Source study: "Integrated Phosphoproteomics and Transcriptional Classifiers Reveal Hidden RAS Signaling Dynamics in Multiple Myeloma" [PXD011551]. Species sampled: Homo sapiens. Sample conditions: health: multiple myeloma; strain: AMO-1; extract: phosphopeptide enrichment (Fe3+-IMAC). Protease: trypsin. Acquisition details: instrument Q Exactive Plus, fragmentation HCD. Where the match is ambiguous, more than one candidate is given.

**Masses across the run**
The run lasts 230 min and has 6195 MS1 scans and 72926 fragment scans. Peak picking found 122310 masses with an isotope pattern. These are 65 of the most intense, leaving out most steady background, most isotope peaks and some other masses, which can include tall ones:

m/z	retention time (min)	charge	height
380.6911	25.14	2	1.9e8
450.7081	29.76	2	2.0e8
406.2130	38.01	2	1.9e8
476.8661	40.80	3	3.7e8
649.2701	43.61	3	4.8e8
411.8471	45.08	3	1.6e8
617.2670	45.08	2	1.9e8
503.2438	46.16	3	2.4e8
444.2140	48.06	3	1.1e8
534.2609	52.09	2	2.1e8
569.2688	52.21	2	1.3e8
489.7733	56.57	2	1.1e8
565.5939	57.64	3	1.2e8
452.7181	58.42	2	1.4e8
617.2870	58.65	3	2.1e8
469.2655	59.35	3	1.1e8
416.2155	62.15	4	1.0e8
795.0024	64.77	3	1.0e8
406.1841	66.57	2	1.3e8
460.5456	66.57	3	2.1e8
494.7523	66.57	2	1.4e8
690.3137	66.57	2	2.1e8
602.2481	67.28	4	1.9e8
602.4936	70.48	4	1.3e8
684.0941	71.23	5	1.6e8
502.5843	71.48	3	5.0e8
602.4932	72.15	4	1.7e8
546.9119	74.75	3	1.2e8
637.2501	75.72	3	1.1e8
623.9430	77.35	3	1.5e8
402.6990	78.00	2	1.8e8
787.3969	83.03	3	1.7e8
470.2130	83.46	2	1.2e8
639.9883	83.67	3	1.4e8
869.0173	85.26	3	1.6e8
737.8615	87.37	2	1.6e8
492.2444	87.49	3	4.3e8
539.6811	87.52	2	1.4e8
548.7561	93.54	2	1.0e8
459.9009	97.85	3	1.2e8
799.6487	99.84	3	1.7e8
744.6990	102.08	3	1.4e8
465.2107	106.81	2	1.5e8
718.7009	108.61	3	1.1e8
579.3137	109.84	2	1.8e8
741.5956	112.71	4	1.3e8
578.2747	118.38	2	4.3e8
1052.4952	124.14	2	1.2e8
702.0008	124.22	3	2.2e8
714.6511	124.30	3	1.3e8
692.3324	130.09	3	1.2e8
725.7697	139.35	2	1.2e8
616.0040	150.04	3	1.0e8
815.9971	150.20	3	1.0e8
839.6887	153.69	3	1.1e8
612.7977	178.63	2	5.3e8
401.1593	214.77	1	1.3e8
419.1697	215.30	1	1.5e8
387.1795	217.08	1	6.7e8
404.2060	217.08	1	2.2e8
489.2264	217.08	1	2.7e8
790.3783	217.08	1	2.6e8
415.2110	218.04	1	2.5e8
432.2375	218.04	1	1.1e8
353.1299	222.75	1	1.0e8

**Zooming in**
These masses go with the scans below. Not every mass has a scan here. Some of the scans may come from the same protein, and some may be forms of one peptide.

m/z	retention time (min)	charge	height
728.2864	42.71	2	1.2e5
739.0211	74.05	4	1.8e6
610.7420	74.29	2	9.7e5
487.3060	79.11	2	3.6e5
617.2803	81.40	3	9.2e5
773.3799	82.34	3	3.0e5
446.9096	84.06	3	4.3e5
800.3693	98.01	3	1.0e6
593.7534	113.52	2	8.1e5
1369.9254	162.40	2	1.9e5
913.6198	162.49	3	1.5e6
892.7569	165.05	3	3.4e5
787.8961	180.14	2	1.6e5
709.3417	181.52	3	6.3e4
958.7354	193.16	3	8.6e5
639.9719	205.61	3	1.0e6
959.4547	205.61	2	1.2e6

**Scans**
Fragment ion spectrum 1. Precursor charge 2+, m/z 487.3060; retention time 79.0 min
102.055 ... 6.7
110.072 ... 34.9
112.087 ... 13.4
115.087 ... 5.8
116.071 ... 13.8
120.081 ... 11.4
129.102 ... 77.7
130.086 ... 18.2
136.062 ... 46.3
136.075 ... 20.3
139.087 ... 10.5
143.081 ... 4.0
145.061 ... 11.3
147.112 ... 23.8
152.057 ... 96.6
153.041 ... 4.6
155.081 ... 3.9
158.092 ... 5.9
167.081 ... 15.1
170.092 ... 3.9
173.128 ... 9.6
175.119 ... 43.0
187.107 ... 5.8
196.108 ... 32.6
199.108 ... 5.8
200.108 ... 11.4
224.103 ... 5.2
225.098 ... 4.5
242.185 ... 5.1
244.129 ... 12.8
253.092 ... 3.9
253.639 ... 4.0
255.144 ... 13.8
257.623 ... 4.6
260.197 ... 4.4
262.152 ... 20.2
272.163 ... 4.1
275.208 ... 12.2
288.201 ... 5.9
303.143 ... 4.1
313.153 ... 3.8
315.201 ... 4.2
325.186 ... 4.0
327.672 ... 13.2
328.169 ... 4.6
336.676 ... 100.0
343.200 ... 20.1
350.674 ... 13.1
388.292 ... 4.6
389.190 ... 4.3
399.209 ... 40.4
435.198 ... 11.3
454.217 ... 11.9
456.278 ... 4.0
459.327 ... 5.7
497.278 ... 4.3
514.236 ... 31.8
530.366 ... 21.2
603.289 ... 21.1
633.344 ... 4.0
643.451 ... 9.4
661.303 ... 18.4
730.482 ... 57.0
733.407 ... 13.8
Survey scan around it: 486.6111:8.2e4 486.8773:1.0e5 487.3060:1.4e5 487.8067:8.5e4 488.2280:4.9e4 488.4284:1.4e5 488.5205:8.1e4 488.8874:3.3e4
Identified fragments: y1+ +K at 147.11; y2+ +K at 275.21; y3+ +L at 388.29; y4+ +A at 459.33; y5+ +A at 530.37; y6+ +L at 643.45; y7+ +S at 730.48; b2+ +SG at 145.06; b3+ +V at 244.13; y1-H2O+ at 129.10; y1-NH3+ at 130.09; b4-H2O+ at 313.15
Sequence: SGVSLAALKK 99%
Protein: Histone H1.2 (H1-2, P16403) (or a close relative)

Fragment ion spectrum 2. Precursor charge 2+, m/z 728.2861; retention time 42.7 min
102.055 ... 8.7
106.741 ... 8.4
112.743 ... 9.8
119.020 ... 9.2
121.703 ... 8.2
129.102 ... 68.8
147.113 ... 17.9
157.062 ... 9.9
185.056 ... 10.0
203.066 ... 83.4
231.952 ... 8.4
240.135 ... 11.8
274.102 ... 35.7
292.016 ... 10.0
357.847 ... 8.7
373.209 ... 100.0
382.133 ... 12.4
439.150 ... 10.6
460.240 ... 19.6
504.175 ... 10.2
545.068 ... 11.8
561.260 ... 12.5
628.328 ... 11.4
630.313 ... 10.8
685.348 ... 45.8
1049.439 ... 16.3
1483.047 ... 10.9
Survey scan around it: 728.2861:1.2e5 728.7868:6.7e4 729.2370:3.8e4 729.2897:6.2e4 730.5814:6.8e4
Identified fragments: y1+ +K at 147.11; y3+ +PE at 373.21; y4+ +S at 460.24; y6+ +PA at 628.33; y7+ +G at 685.35; b2+ +SD at 203.07; b3+ +A at 274.10; y1-H2O+ at 129.10; b2-H2O+ at 185.06; Imm-E at 102.06
Sequence: SDASS(+79.97)DQGPASPEK 80%; SDAS(+79.97)SDQGPASPEK 20%
Protein: Bridge-like lipid transfer protein family member 3A (BLTP3A, Q6BDS2)

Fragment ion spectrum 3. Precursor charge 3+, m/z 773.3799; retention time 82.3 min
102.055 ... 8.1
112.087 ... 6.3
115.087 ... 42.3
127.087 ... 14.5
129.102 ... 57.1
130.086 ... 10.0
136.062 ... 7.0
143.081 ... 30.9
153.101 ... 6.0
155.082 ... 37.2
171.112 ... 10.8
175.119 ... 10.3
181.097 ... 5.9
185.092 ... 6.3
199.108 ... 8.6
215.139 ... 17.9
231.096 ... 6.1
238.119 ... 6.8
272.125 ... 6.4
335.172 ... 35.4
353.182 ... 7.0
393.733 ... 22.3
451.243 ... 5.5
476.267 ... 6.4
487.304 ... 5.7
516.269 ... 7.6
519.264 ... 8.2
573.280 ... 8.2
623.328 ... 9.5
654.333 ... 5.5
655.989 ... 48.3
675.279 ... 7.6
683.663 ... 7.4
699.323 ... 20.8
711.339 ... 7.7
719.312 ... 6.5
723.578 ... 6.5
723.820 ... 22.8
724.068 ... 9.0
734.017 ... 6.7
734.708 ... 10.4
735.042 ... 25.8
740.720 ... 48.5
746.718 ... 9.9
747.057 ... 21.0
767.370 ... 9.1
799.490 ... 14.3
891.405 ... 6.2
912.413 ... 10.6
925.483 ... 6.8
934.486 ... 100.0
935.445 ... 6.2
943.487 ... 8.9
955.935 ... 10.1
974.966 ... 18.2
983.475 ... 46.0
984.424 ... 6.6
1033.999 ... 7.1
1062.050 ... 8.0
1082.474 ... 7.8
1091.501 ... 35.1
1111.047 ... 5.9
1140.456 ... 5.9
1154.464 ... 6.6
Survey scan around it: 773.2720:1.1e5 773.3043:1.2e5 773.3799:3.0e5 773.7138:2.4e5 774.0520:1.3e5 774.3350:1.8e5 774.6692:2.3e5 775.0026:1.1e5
Identified fragments: y1+ +R at 175.12; y5+ at 487.30; y8+ +PSK at 799.49; y20++ at 983.48; y21++ +T at 1034.00; y23++ +GP at 1111.05; b2+ +PG at 155.08; b4+ +PT at 353.18; y20-H3PO4++ at 934.49; y20-NH3++ at 974.97; y23-H3PO4++ at 1062.05; b4-H2O+ at 335.17; b6-H2O+ at 519.26; b10-NH3+ at 891.41; b16-H3PO4++ at 711.34; a2+ at 127.09; p-H3PO4+++ at 740.72; p-H2O+++ at 767.37; Imm-R-NH3 at 112.09
Sequence: PGPTPSGTNVGSSGRS(+79.97)PSKAVAAR 45%; PGPTPS(+79.97)GTNVGSSGRSPSKAVAAR 20%; PGPTPSGT(+79.97)NVGSSGRSPSKAVAAR 10%; PGPTPSGTNVGSS(+79.97)GRSPSKAVAAR 5%
Protein: Protein transport protein Sec61 subunit beta (SEC61B, P60468), if the peptide is right

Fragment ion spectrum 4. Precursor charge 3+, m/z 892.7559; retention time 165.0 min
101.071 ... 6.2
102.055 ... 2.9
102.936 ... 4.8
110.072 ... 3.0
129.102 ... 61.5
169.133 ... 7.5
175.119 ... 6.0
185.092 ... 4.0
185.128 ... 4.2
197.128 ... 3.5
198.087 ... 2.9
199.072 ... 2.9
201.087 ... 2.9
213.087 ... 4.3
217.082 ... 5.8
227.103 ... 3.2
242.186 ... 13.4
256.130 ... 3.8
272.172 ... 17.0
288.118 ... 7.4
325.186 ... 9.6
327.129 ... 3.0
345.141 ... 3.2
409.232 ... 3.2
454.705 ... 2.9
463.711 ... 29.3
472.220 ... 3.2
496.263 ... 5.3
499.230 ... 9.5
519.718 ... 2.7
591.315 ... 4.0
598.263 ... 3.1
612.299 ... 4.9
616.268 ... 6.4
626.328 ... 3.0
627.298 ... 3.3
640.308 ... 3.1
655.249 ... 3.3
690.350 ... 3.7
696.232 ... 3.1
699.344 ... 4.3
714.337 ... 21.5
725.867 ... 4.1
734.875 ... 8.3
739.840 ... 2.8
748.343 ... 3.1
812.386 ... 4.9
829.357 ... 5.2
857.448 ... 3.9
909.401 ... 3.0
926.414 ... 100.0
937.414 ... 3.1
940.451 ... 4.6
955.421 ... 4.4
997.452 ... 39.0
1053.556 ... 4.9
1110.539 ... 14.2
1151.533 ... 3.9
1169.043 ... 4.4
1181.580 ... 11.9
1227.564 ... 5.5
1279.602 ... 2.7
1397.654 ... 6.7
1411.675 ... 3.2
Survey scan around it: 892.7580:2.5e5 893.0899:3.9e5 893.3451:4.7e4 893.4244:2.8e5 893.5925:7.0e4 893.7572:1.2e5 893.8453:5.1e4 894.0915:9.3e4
Identified fragments: y1+ +R at 175.12; y2+ +P at 272.17; y3+ +H at 409.23; y4+ +S at 496.26; y5+ +M at 627.30; y6+ +S at 714.34; y7+ +D at 829.36; y8+ +P at 926.41; y8++ at 463.71; y9+ +A at 997.45; y9++ at 499.23; y10+ +L at 1110.54; y11+ +A at 1181.58; y13+ +SE at 1397.65; b2+ +LK at 242.19; b9+ at 955.42; b12+ +PVQ at 1279.60; b12++ at 640.31; b14++ +SE at 748.34; y8-H2O++ at 454.71; y23-H3PO4++ at 1169.04; b9-H3PO4+ at 857.45; b9-H2O+ at 937.41; b12-H3PO4++ at 591.32; b14-NH3++ at 739.84; b15-H3PO4++ at 734.88; internal-PV-CO at 169.13; internal-PS at 185.09; internal-AL at 185.13; internal-PV at 197.13; internal-SE-H2O at 199.07; internal-EA at 201.09; internal-PD at 213.09; internal-SE at 217.08; internal-PSA at 256.13; internal-SEA at 288.12; internal-PVQ at 325.19; internal-QSE-H2O at 327.13; internal-QSE at 345.14; internal-PVQSEA at 612.30; internal-PDSMSH at 655.25; Imm-Q at 101.07; Imm-E at 102.06; Imm-H at 110.07
Sequence: LKPSAS(+79.97)FGSPVQSEALAPDSMSHPR 35%; LKPSASFGS(+79.97)PVQSEALAPDSMSHPR 35%; LKPS(+79.97)ASFGSPVQSEALAPDSMSHPR 25%
Protein: Bridge-like lipid transfer protein family member 3A (BLTP3A, Q6BDS2)

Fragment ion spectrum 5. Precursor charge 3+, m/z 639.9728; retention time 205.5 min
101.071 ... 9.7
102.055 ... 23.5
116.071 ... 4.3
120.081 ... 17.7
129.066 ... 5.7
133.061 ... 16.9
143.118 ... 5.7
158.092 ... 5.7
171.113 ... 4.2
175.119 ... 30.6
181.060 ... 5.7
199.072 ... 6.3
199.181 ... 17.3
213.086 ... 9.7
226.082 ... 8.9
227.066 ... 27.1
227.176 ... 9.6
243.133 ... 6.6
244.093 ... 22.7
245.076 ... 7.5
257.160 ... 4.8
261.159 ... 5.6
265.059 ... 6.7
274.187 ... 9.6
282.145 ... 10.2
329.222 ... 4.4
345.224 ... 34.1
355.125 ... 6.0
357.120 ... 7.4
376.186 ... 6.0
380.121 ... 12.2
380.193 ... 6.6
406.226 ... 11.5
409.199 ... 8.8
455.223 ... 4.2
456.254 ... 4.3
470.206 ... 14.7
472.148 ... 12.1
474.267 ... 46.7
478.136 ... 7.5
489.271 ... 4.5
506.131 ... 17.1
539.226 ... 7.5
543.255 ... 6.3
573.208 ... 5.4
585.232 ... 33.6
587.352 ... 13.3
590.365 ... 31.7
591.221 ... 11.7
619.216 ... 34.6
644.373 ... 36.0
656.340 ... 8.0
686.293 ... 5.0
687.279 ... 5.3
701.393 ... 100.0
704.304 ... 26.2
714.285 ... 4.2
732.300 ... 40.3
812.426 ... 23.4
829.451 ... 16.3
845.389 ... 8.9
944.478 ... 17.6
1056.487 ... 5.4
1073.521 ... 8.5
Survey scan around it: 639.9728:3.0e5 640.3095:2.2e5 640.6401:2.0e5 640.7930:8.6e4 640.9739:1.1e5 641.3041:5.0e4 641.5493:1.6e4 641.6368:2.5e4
Identified fragments: y1+ +R at 175.12; y2+ +V at 274.19; y3+ +A at 345.22; y4+ +E at 474.27; y5+ +L at 587.35; y6+ +G at 644.37; y7+ +G at 701.39; y8+ +Q at 829.45; y9+ +D at 944.48; y10+ +E at 1073.52; b2+ +LI at 227.18; b3+ +Y(+79.97) at 470.21; b4+ +D at 585.23; b5+ +F at 732.30; b6+ +I at 845.39; y1-NH3+ at 158.09; y2-NH3+ at 257.16; y4-H2O+ at 456.25; y8-NH3+ at 812.43; y8-H2O++ at 406.23; y10-NH3+ at 1056.49; b5-H2O+ at 714.29; a2+ at 199.18; a5+ at 704.30; internal-GL-CO at 143.12; internal-GL at 171.11; internal-ED-H2O at 227.07; internal-IE at 243.13; internal-DQ at 244.09; internal-ED at 245.08; internal-FI at 261.16; internal-IY(+79.97) at 357.12; internal-DFI at 376.19; internal-IY(+79.97)D at 472.15; internal-Y(+79.97)DF at 506.13; internal-IY(+79.97)DF at 619.22; Imm-Q at 101.07; Imm-E at 102.06; Imm-F at 120.08
Sequence: LIY(+79.97)DFIEDQGGLEAVR 99%
Protein: Actin nucleation-promoting factor WAS (WAS, P42768)

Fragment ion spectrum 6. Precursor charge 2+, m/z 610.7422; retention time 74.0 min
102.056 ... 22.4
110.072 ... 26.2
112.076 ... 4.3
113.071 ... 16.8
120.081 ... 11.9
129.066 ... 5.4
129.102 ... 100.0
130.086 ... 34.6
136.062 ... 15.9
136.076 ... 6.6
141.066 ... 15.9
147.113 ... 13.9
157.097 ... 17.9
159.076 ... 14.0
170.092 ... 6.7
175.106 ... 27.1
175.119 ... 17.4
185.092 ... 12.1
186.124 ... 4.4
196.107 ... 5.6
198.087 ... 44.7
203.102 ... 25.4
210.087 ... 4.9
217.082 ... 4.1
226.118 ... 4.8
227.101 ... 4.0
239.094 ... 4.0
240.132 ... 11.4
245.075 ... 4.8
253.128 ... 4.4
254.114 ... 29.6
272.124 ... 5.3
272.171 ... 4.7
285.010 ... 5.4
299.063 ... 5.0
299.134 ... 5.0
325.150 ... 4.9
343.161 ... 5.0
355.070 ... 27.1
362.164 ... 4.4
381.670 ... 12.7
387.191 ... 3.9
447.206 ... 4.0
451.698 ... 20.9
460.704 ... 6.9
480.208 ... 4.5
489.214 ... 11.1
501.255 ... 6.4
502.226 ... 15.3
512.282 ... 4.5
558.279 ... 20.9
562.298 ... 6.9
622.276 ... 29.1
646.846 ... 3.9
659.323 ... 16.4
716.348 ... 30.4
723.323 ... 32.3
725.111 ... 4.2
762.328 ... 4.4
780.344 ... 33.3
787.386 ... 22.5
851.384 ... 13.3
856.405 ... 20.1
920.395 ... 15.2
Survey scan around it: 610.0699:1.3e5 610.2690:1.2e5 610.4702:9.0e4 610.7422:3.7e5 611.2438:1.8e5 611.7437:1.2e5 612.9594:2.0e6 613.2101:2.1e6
Identified fragments: y1+ +R at 175.12; y5+ at 622.28; y6+ +T at 723.32; y6++ at 362.16; y7+ +G at 780.34; y8+ +A at 851.38; b2+ +TT at 203.10; y4-CH4SO+ at 501.26; y5-CH4SO+ at 558.28; y6-CH4SO+ at 659.32; y7-CH4SO+ at 716.35; y7-H2O+ at 762.33; y7-H2O++ at 381.67; y8-CH4SO+ at 787.39; y9-H3PO4+ at 920.40; y9-H3PO4++ at 460.70; b2-H2O+ at 185.09; b3-H3PO4+ at 272.12; b4-H3PO4+ at 343.16; a2+ at 175.11
Sequence: TTS(+79.97)AGTGGM(+15.99)WR 98%
Protein: Protein transport protein Sec61 subunit beta (SEC61B, P60468)

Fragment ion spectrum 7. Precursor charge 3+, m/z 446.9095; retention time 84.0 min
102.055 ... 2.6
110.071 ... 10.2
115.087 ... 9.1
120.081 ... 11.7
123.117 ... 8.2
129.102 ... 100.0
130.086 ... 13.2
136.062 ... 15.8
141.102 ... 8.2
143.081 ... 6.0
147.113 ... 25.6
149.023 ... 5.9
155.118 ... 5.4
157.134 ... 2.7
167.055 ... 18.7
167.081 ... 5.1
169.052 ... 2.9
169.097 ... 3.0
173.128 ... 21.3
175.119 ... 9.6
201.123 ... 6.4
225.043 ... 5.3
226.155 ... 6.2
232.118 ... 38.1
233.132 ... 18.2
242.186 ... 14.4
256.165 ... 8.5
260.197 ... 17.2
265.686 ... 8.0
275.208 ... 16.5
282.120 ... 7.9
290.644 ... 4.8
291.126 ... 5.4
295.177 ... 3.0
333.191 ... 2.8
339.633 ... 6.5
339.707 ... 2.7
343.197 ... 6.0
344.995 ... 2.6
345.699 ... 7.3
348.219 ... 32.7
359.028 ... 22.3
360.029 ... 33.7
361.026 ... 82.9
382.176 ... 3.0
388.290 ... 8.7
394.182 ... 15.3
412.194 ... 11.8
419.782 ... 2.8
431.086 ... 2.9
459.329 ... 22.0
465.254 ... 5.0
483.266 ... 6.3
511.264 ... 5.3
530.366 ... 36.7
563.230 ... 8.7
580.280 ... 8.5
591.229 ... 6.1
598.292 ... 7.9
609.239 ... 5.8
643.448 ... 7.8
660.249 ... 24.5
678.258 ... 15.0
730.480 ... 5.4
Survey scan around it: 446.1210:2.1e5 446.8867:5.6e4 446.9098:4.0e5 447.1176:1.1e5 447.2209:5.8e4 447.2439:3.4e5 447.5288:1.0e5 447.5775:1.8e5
Against scan 1, the neutral mass is about 365.11 Da heavier. Recurring here: scan 1's y1+, y2+, y3+, y4+, y5+, y6+ and y7+. Shifted by that mass: that scan's b3+ to 609.24 (b5+ here).
Identified fragments: y1+ +K at 147.11; y2+ +K at 275.21; y3+ +L at 388.29; y4+ +A at 459.33; y5+ +A at 530.37; y5++ at 265.69; y6+ +L at 643.45; y7+ +S at 730.48; b5+ at 609.24; y1-H2O+ at 129.10; y1-NH3+ at 130.09; b4-H3PO4+ at 412.19; b5-H3PO4+ at 511.26; b5-H2O+ at 591.23; b6-H3PO4+ at 598.29; b6-H2O+ at 678.26; b6-H2O++ at 339.63; a1+ at 102.06; internal-LAA at 256.17; internal-SLAA at 343.20
Sequence: ERS(+79.97)GVSLAALKK 99%
Protein: Histone H1.2 (H1-2, P16403) (or a close relative)

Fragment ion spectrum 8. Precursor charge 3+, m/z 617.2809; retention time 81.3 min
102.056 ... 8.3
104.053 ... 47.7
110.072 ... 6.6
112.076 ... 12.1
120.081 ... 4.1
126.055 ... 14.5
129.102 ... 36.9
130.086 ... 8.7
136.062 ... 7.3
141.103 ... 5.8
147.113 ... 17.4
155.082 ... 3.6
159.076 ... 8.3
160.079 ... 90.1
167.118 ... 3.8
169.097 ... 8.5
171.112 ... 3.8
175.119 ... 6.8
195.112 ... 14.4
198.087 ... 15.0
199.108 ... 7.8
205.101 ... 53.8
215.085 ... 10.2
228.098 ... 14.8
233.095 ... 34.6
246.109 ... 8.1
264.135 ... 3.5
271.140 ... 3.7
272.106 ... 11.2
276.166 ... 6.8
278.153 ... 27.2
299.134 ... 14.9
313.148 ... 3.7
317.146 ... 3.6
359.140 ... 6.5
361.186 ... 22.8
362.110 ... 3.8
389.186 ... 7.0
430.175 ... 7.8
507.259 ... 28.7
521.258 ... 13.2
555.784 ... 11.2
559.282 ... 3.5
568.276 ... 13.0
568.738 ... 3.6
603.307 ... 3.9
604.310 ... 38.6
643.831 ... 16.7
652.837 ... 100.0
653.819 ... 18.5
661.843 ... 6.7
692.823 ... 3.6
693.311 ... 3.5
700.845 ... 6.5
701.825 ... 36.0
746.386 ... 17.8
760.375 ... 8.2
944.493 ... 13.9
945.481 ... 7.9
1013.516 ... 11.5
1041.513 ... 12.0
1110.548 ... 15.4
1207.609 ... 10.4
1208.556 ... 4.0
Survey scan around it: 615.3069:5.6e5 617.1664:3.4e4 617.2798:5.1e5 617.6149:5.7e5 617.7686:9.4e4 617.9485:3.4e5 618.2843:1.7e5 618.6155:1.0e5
Identified fragments: y1+ +K at 147.11; y2+ +M at 278.15; y6+ at 746.39; y8+ +PT at 944.49; y12++ at 701.83; b2+ +MT at 233.10; y1-H2O+ at 129.10; y1-NH3+ at 130.09; y3-H2O+ at 389.19; y9-H3PO4+ at 1013.52; y9-H3PO4++ at 507.26; y10-H3PO4++ at 555.78; y11-H3PO4+ at 1207.61; y11-H3PO4++ at 604.31; y12-H3PO4++ at 652.84; y12-H2O++ at 692.82; y12-NH3++ at 693.31; y15-H3PO4++ at 760.38; b2-H2O+ at 215.09; b3-H2O+ at 272.11; b4-H2O+ at 359.14; b5-H2O+ at 430.18; a2+ at 205.10; internal-AP-CO at 141.10; internal-TG at 159.08; internal-PP-CO at 167.12; internal-AP at 169.10; internal-PT-CO at 171.11; internal-PP at 195.11; internal-PT at 199.11; internal-TGS-H2O at 228.10; internal-TGS at 246.11; internal-TPN at 313.15; internal-TGSA at 317.15; internal-PPS(+79.97) at 362.11; Imm-E at 102.06; Imm-M at 104.05
Sequence: MTGSAPPPS(+79.97)PTPNKEMK 95%
Protein: Zinc finger MYM-type protein 2 (ZMYM2, Q9UBW7)

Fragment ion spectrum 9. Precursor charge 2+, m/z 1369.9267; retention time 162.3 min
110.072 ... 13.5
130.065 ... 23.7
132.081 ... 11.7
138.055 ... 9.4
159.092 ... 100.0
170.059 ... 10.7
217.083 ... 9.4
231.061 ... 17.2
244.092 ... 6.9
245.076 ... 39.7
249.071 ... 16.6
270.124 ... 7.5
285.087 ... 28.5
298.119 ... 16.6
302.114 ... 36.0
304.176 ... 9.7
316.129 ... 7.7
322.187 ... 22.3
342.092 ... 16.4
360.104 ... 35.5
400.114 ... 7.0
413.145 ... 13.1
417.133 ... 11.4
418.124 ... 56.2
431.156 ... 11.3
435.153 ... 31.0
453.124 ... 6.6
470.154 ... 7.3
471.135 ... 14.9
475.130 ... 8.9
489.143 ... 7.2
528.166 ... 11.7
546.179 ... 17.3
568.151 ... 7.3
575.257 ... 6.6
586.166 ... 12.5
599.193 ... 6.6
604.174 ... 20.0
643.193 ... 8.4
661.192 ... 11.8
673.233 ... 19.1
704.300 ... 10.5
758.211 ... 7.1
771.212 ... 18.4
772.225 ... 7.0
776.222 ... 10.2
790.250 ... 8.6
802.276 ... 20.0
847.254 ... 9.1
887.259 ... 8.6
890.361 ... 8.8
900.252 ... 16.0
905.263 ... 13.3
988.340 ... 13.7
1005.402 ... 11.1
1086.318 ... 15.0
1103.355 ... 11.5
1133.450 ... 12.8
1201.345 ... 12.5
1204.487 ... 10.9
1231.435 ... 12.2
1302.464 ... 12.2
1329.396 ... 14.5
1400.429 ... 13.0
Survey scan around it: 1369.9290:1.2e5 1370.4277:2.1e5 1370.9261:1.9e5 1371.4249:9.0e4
Identified fragments: y2+ +DD at 249.07; y3+ +W at 435.15; b3+ +AIH at 322.19; b6+ +S(+79.97)S(+79.97)D at 771.21; b7+ +E at 900.25; b9+ +GE at 1086.32; b10+ +D at 1201.35; b11+ +Q at 1329.40; b12+ +A at 1400.43; y2-H2O+ at 231.06; y4-H2O+ at 546.18; b3-H2O+ at 304.18; b6-H3PO4+ at 673.23; b7-H3PO4+ at 802.28; b9-H3PO4+ at 988.34; b10-H3PO4+ at 1103.36; b11-H3PO4+ at 1231.44; b12-H3PO4+ at 1302.46; internal-DE-CO at 217.08; internal-DQ at 244.09; internal-DE at 245.08; internal-EW-H2O at 298.12; internal-WD at 302.11; internal-EW at 316.13; internal-DED-H2O at 342.09; internal-DED at 360.10; internal-DEW-H2O at 413.15; internal-DEW at 431.16; internal-DEDD at 475.13; internal-DEDE at 489.14; Imm-H at 110.07; Imm-W at 159.09
Sequence: AIHS(+79.97)S(+79.97)DEGEDQAGDEDEDDEWDD 90%
Protein: Actin nucleation-promoting factor WAS (WAS, P42768)

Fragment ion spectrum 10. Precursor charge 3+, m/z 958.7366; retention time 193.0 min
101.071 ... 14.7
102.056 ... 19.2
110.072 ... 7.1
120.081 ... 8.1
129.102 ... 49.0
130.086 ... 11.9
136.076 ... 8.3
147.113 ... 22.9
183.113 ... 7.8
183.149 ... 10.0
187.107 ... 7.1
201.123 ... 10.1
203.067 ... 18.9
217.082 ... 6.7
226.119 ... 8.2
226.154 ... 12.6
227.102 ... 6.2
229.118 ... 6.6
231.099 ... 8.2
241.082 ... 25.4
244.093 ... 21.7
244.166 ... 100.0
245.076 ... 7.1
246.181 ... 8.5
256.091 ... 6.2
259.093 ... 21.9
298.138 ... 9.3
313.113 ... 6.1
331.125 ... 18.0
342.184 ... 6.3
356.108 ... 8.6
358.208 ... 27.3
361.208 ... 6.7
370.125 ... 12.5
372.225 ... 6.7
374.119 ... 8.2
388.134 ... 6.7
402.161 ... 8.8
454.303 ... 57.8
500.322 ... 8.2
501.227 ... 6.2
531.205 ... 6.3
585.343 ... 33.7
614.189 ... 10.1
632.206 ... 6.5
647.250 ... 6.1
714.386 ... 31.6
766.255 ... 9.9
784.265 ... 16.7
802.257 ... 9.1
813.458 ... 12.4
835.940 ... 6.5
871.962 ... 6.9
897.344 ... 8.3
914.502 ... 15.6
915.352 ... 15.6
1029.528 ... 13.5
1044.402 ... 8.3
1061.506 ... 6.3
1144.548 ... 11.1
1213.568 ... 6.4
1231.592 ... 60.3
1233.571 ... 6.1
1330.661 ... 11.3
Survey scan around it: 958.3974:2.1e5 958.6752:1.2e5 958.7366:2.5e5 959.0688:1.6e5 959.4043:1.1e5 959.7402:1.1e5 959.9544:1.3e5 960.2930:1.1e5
Identified fragments: y1+ +K at 147.11; y2+ +P at 244.17; y4+ +PL at 454.30; y5+ +M at 585.34; y6+ +E at 714.39; y7+ +V at 813.46; y8+ +T at 914.50; y9+ +D at 1029.53; y10+ +D at 1144.55; y11+ +S at 1231.59; y12+ +V at 1330.66; b2+ +EE at 259.09; b3+ +E at 388.13; b5+ +ED at 632.21; y1-H2O+ at 129.10; y1-NH3+ at 130.09; y2-H2O+ at 226.15; y11-H2O+ at 1213.57; b2-H2O+ at 241.08; b3-H2O+ at 370.13; b5-H2O+ at 614.19; b8-H3PO4+ at 915.35; b9-H3PO4+ at 1044.40; a1+ at 102.06; a2+ at 231.10; internal-TV-H2O at 183.11; internal-VS at 187.11; internal-TV at 201.12; internal-SD at 203.07; internal-DT at 217.08; internal-VE at 229.12; internal-DQ at 244.09; internal-ED at 245.08; internal-SDQ-H2O at 313.11; internal-SDQ at 331.13; internal-MPL at 342.18; internal-EED-H2O at 356.11; internal-EED at 374.12; internal-ASDQ at 402.16; Imm-Q at 101.07
Sequence: EEEEDS(+79.97)TIEASDQVSDDTVEMPLPK with an M+1 precursor 45%; EEEEDSTIEAS(+79.97)DQVSDDTVEMPLPK with an M+1 precursor 25%; EEEEDST(+79.97)IEASDQVSDDTVEMPLPK with an M+1 precursor 25%
Protein: Nucleoprotein TPR (TPR, P12270)

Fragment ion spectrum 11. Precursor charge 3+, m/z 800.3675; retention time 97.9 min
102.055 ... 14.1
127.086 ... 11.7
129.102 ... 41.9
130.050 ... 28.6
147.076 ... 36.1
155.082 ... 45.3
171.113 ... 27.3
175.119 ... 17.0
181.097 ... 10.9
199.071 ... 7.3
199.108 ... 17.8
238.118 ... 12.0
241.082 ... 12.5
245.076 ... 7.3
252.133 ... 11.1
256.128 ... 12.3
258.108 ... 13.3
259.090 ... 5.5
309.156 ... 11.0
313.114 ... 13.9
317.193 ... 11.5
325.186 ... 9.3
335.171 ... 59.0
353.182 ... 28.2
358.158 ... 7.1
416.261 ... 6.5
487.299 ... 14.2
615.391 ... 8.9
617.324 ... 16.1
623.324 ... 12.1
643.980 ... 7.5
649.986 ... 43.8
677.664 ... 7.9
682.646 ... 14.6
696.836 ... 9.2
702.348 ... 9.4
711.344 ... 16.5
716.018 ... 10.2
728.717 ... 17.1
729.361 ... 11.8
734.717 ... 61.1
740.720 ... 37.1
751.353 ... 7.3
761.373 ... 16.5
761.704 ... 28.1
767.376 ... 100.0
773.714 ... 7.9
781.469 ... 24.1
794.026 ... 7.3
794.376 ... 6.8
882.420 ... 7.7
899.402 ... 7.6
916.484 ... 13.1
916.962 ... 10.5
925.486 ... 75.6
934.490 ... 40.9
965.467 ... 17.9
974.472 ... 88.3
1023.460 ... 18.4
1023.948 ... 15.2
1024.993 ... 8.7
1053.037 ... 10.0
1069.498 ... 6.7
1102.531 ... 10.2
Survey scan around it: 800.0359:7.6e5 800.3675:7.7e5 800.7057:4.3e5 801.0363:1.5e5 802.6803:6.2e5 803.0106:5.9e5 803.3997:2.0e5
Identified fragments: y1+ +R at 175.12; y3+ +AA at 317.19; y4+ +V at 416.26; y5+ +A at 487.30; y6+ +K at 615.39; y20++ at 1023.46; b2+ +PG at 155.08; b3+ +P at 252.13; b4+ +T at 353.18; b11+ at 965.47; y8-H3PO4+ at 781.47; y14-H3PO4++ at 696.84; y18-H3PO4++ at 882.42; y20-H3PO4++ at 974.47; y21-H3PO4++ at 1024.99; b4-H2O+ at 335.17; b16-H3PO4++ at 711.34; a2+ at 127.09; a4+ at 325.19; p-H3PO4+++ at 767.38; p-H2O+++ at 794.03; internal-GPT-H2O at 238.12; internal-GPT at 256.13
Sequence: PGPTPSGTNVGSSGRS(+79.97)PS(+79.97)KAVAAR with an M+1 precursor 75%; PGPTPSGTNVGSS(+79.97)GRSPS(+79.97)KAVAAR with an M+1 precursor 5%; PGPTPSGTNVGS(+79.97)SGRSPS(+79.97)KAVAAR with an M+1 precursor 5%
Protein: Protein transport protein Sec61 subunit beta (SEC61B, P60468)

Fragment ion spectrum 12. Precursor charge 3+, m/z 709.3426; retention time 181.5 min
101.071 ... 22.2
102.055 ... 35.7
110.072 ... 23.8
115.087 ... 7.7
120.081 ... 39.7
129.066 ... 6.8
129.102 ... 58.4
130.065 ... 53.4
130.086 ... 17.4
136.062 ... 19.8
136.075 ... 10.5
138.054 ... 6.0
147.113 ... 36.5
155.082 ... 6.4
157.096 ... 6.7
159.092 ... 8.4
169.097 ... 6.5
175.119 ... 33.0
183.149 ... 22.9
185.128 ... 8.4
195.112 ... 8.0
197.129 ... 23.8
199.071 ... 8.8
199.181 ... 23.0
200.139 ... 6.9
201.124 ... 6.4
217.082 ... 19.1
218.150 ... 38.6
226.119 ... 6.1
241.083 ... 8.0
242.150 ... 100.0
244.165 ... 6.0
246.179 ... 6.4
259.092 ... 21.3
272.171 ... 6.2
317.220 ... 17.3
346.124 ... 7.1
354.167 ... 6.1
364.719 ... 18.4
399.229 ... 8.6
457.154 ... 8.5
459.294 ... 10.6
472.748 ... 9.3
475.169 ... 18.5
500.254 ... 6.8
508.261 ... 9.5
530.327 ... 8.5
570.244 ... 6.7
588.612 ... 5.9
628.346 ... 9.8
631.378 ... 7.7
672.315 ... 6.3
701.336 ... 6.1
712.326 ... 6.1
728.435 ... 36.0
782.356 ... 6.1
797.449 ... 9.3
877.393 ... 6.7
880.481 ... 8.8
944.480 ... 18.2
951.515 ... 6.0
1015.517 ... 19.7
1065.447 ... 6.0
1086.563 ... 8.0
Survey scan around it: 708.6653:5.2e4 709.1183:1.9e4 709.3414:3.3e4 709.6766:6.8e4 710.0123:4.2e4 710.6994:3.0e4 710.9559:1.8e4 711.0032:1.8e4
Identified fragments: y1+ +K at 147.11; y2+ +A at 218.15; y3+ +V at 317.22; y5+ +AA at 459.29; y6+ +A at 530.33; y7+ +T at 631.38; y8+ +P at 728.44; y8++ at 364.72; b2+ +GA at 129.07; b3+ +I at 242.15; y1-H2O+ at 129.10; y1-NH3+ at 130.09; y2-H2O+ at 200.14; y2-NH3+ at 201.12; y9-H3PO4+ at 797.45; y9-H3PO4++ at 399.23; y10-H3PO4+ at 944.48; y10-H3PO4++ at 472.75; y11-H3PO4+ at 1015.52; y11-H3PO4++ at 508.26; y12-H3PO4+ at 1086.56; y17-H2O++ at 877.39; a2+ at 101.07; internal-AI at 185.13; internal-SE-H2O at 199.07; internal-SE at 217.08; internal-EE-H2O at 241.08; internal-EE at 259.09; internal-SEE at 346.12; internal-SEEE at 475.17; Imm-E at 102.06
Sequence: GAILSEEELAAM(+15.99)S(+79.97)PTAAAVAK 99%
Protein: Nucleoprotein TPR (TPR, P12270)

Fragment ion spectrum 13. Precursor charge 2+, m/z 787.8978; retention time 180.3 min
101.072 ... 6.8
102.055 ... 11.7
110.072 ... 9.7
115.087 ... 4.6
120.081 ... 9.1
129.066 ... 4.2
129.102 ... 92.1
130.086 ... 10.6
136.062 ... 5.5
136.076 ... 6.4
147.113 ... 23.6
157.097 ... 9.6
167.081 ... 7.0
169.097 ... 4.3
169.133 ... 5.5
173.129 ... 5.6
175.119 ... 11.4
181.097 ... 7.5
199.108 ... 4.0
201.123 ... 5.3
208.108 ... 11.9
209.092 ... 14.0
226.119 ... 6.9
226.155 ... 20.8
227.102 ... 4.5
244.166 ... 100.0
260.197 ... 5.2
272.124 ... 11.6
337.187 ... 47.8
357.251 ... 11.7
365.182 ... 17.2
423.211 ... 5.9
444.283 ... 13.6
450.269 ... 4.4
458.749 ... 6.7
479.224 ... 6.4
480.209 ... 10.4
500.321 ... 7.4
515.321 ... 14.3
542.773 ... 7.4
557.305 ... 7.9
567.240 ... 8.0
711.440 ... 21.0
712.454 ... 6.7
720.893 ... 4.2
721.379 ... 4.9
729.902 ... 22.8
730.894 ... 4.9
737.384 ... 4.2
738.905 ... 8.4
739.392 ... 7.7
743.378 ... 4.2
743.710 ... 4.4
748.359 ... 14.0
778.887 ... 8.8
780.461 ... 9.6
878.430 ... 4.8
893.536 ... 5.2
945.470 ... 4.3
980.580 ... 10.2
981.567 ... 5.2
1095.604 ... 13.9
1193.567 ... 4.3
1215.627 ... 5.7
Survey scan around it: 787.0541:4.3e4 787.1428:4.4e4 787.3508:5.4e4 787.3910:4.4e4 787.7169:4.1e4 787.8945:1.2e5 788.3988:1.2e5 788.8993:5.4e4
Identified fragments: y1+ +K at 147.11; y2+ +P at 244.17; y3+ +L at 357.25; y4+ +S at 444.28; y5+ +A at 515.32; y7+ +PV at 711.44; y8+ +S(+79.97) at 878.43; y11+ +DSL at 1193.57; b2+ +QP at 226.12; y1-H2O+ at 129.10; y1-NH3+ at 130.09; y2-H2O+ at 226.16; y8-H3PO4+ at 780.46; y9-H3PO4+ at 893.54; y10-H3PO4+ at 980.58; y11-H3PO4+ at 1095.60; b2-H2O+ at 208.11; b2-NH3+ at 209.09; b4-NH3+ at 365.18; b5-H2O+ at 479.22; b5-NH3+ at 480.21; b6-NH3+ at 567.24; a1+ at 101.07; p-H3PO4++ at 738.91; p-H2O++ at 778.89; internal-GV at 157.10; internal-SL-CO at 173.13; internal-SL at 201.12; internal-GVD at 272.12
Sequence: QPGVDSLS(+79.97)PVASLPK 99%
Protein: Zinc finger MYM-type protein 2 (ZMYM2, Q9UBW7)

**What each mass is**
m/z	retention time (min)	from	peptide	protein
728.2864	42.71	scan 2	SDASS(+79.97)DQGPASPEK (site uncertain)	BLTP3A
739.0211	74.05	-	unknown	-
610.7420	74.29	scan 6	TTS(+79.97)AGTGGM(+15.99)WR	SEC61B
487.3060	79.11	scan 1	SGVSLAALKK	H1-2 (or a close relative)
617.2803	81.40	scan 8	MTGSAPPPS(+79.97)PTPNKEMK	ZMYM2
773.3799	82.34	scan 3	PGPTPSGTNVGSSGRS(+79.97)PSKAVAAR (only a guess)	SEC61B, if the peptide is right
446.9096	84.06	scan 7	ERS(+79.97)GVSLAALKK	H1-2 (or a close relative)
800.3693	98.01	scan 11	PGPTPSGTNVGSSGRS(+79.97)PS(+79.97)KAVAAR with an M+1 precursor (site uncertain)	SEC61B
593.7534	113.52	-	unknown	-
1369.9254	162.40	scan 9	AIHS(+79.97)S(+79.97)DEGEDQAGDEDEDDEWDD	WAS
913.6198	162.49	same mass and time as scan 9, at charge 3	AIHS(+79.97)S(+79.97)DEGEDQAGDEDEDDEWDD	WAS
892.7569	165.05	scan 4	LKPSAS(+79.97)FGSPVQSEALAPDSMSHPR (site uncertain)	BLTP3A
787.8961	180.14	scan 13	QPGVDSLS(+79.97)PVASLPK	ZMYM2
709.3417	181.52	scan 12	GAILSEEELAAM(+15.99)S(+79.97)PTAAAVAK	TPR
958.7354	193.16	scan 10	EEEEDS(+79.97)TIEASDQVSDDTVEMPLPK with an M+1 precursor (site uncertain)	TPR
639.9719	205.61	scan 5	LIY(+79.97)DFIEDQGGLEAVR	WAS
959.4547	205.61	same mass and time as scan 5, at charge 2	LIY(+79.97)DFIEDQGGLEAVR	WAS

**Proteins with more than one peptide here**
- Scans 1 and 7: 2 peptides of Histone H1.2 (H1-2, P16403). These scans cover residues 53-64 of its 213 residues. Each could also come from a close relative.
- Scans 2 and 4: 2 peptides of Bridge-like lipid transfer protein family member 3A (BLTP3A, Q6BDS2). These scans cover residues 750-774 and 918-931 of its 1440 residues.
- Scans 5 and 9: 2 peptides of Actin nucleation-promoting factor WAS (WAS, P42768). These scans cover residues 289-304 and 480-502 of its 502 residues.
- Scans 6 and 11: 2 peptides of Protein transport protein Sec61 subunit beta (SEC61B, P60468). These scans cover residues 2-25 and 47-57 of its 96 residues. Scan 3 may belong here too.
- Scans 8 and 13: 2 peptides of Zinc finger MYM-type protein 2 (ZMYM2, Q9UBW7). These scans cover residues 298-312 and 830-846 of its 1377 residues.
- Scans 10 and 12: 2 peptides of Nucleoprotein TPR (TPR, P12270). These scans cover residues 367-387 and 1833-1857 of its 2363 residues.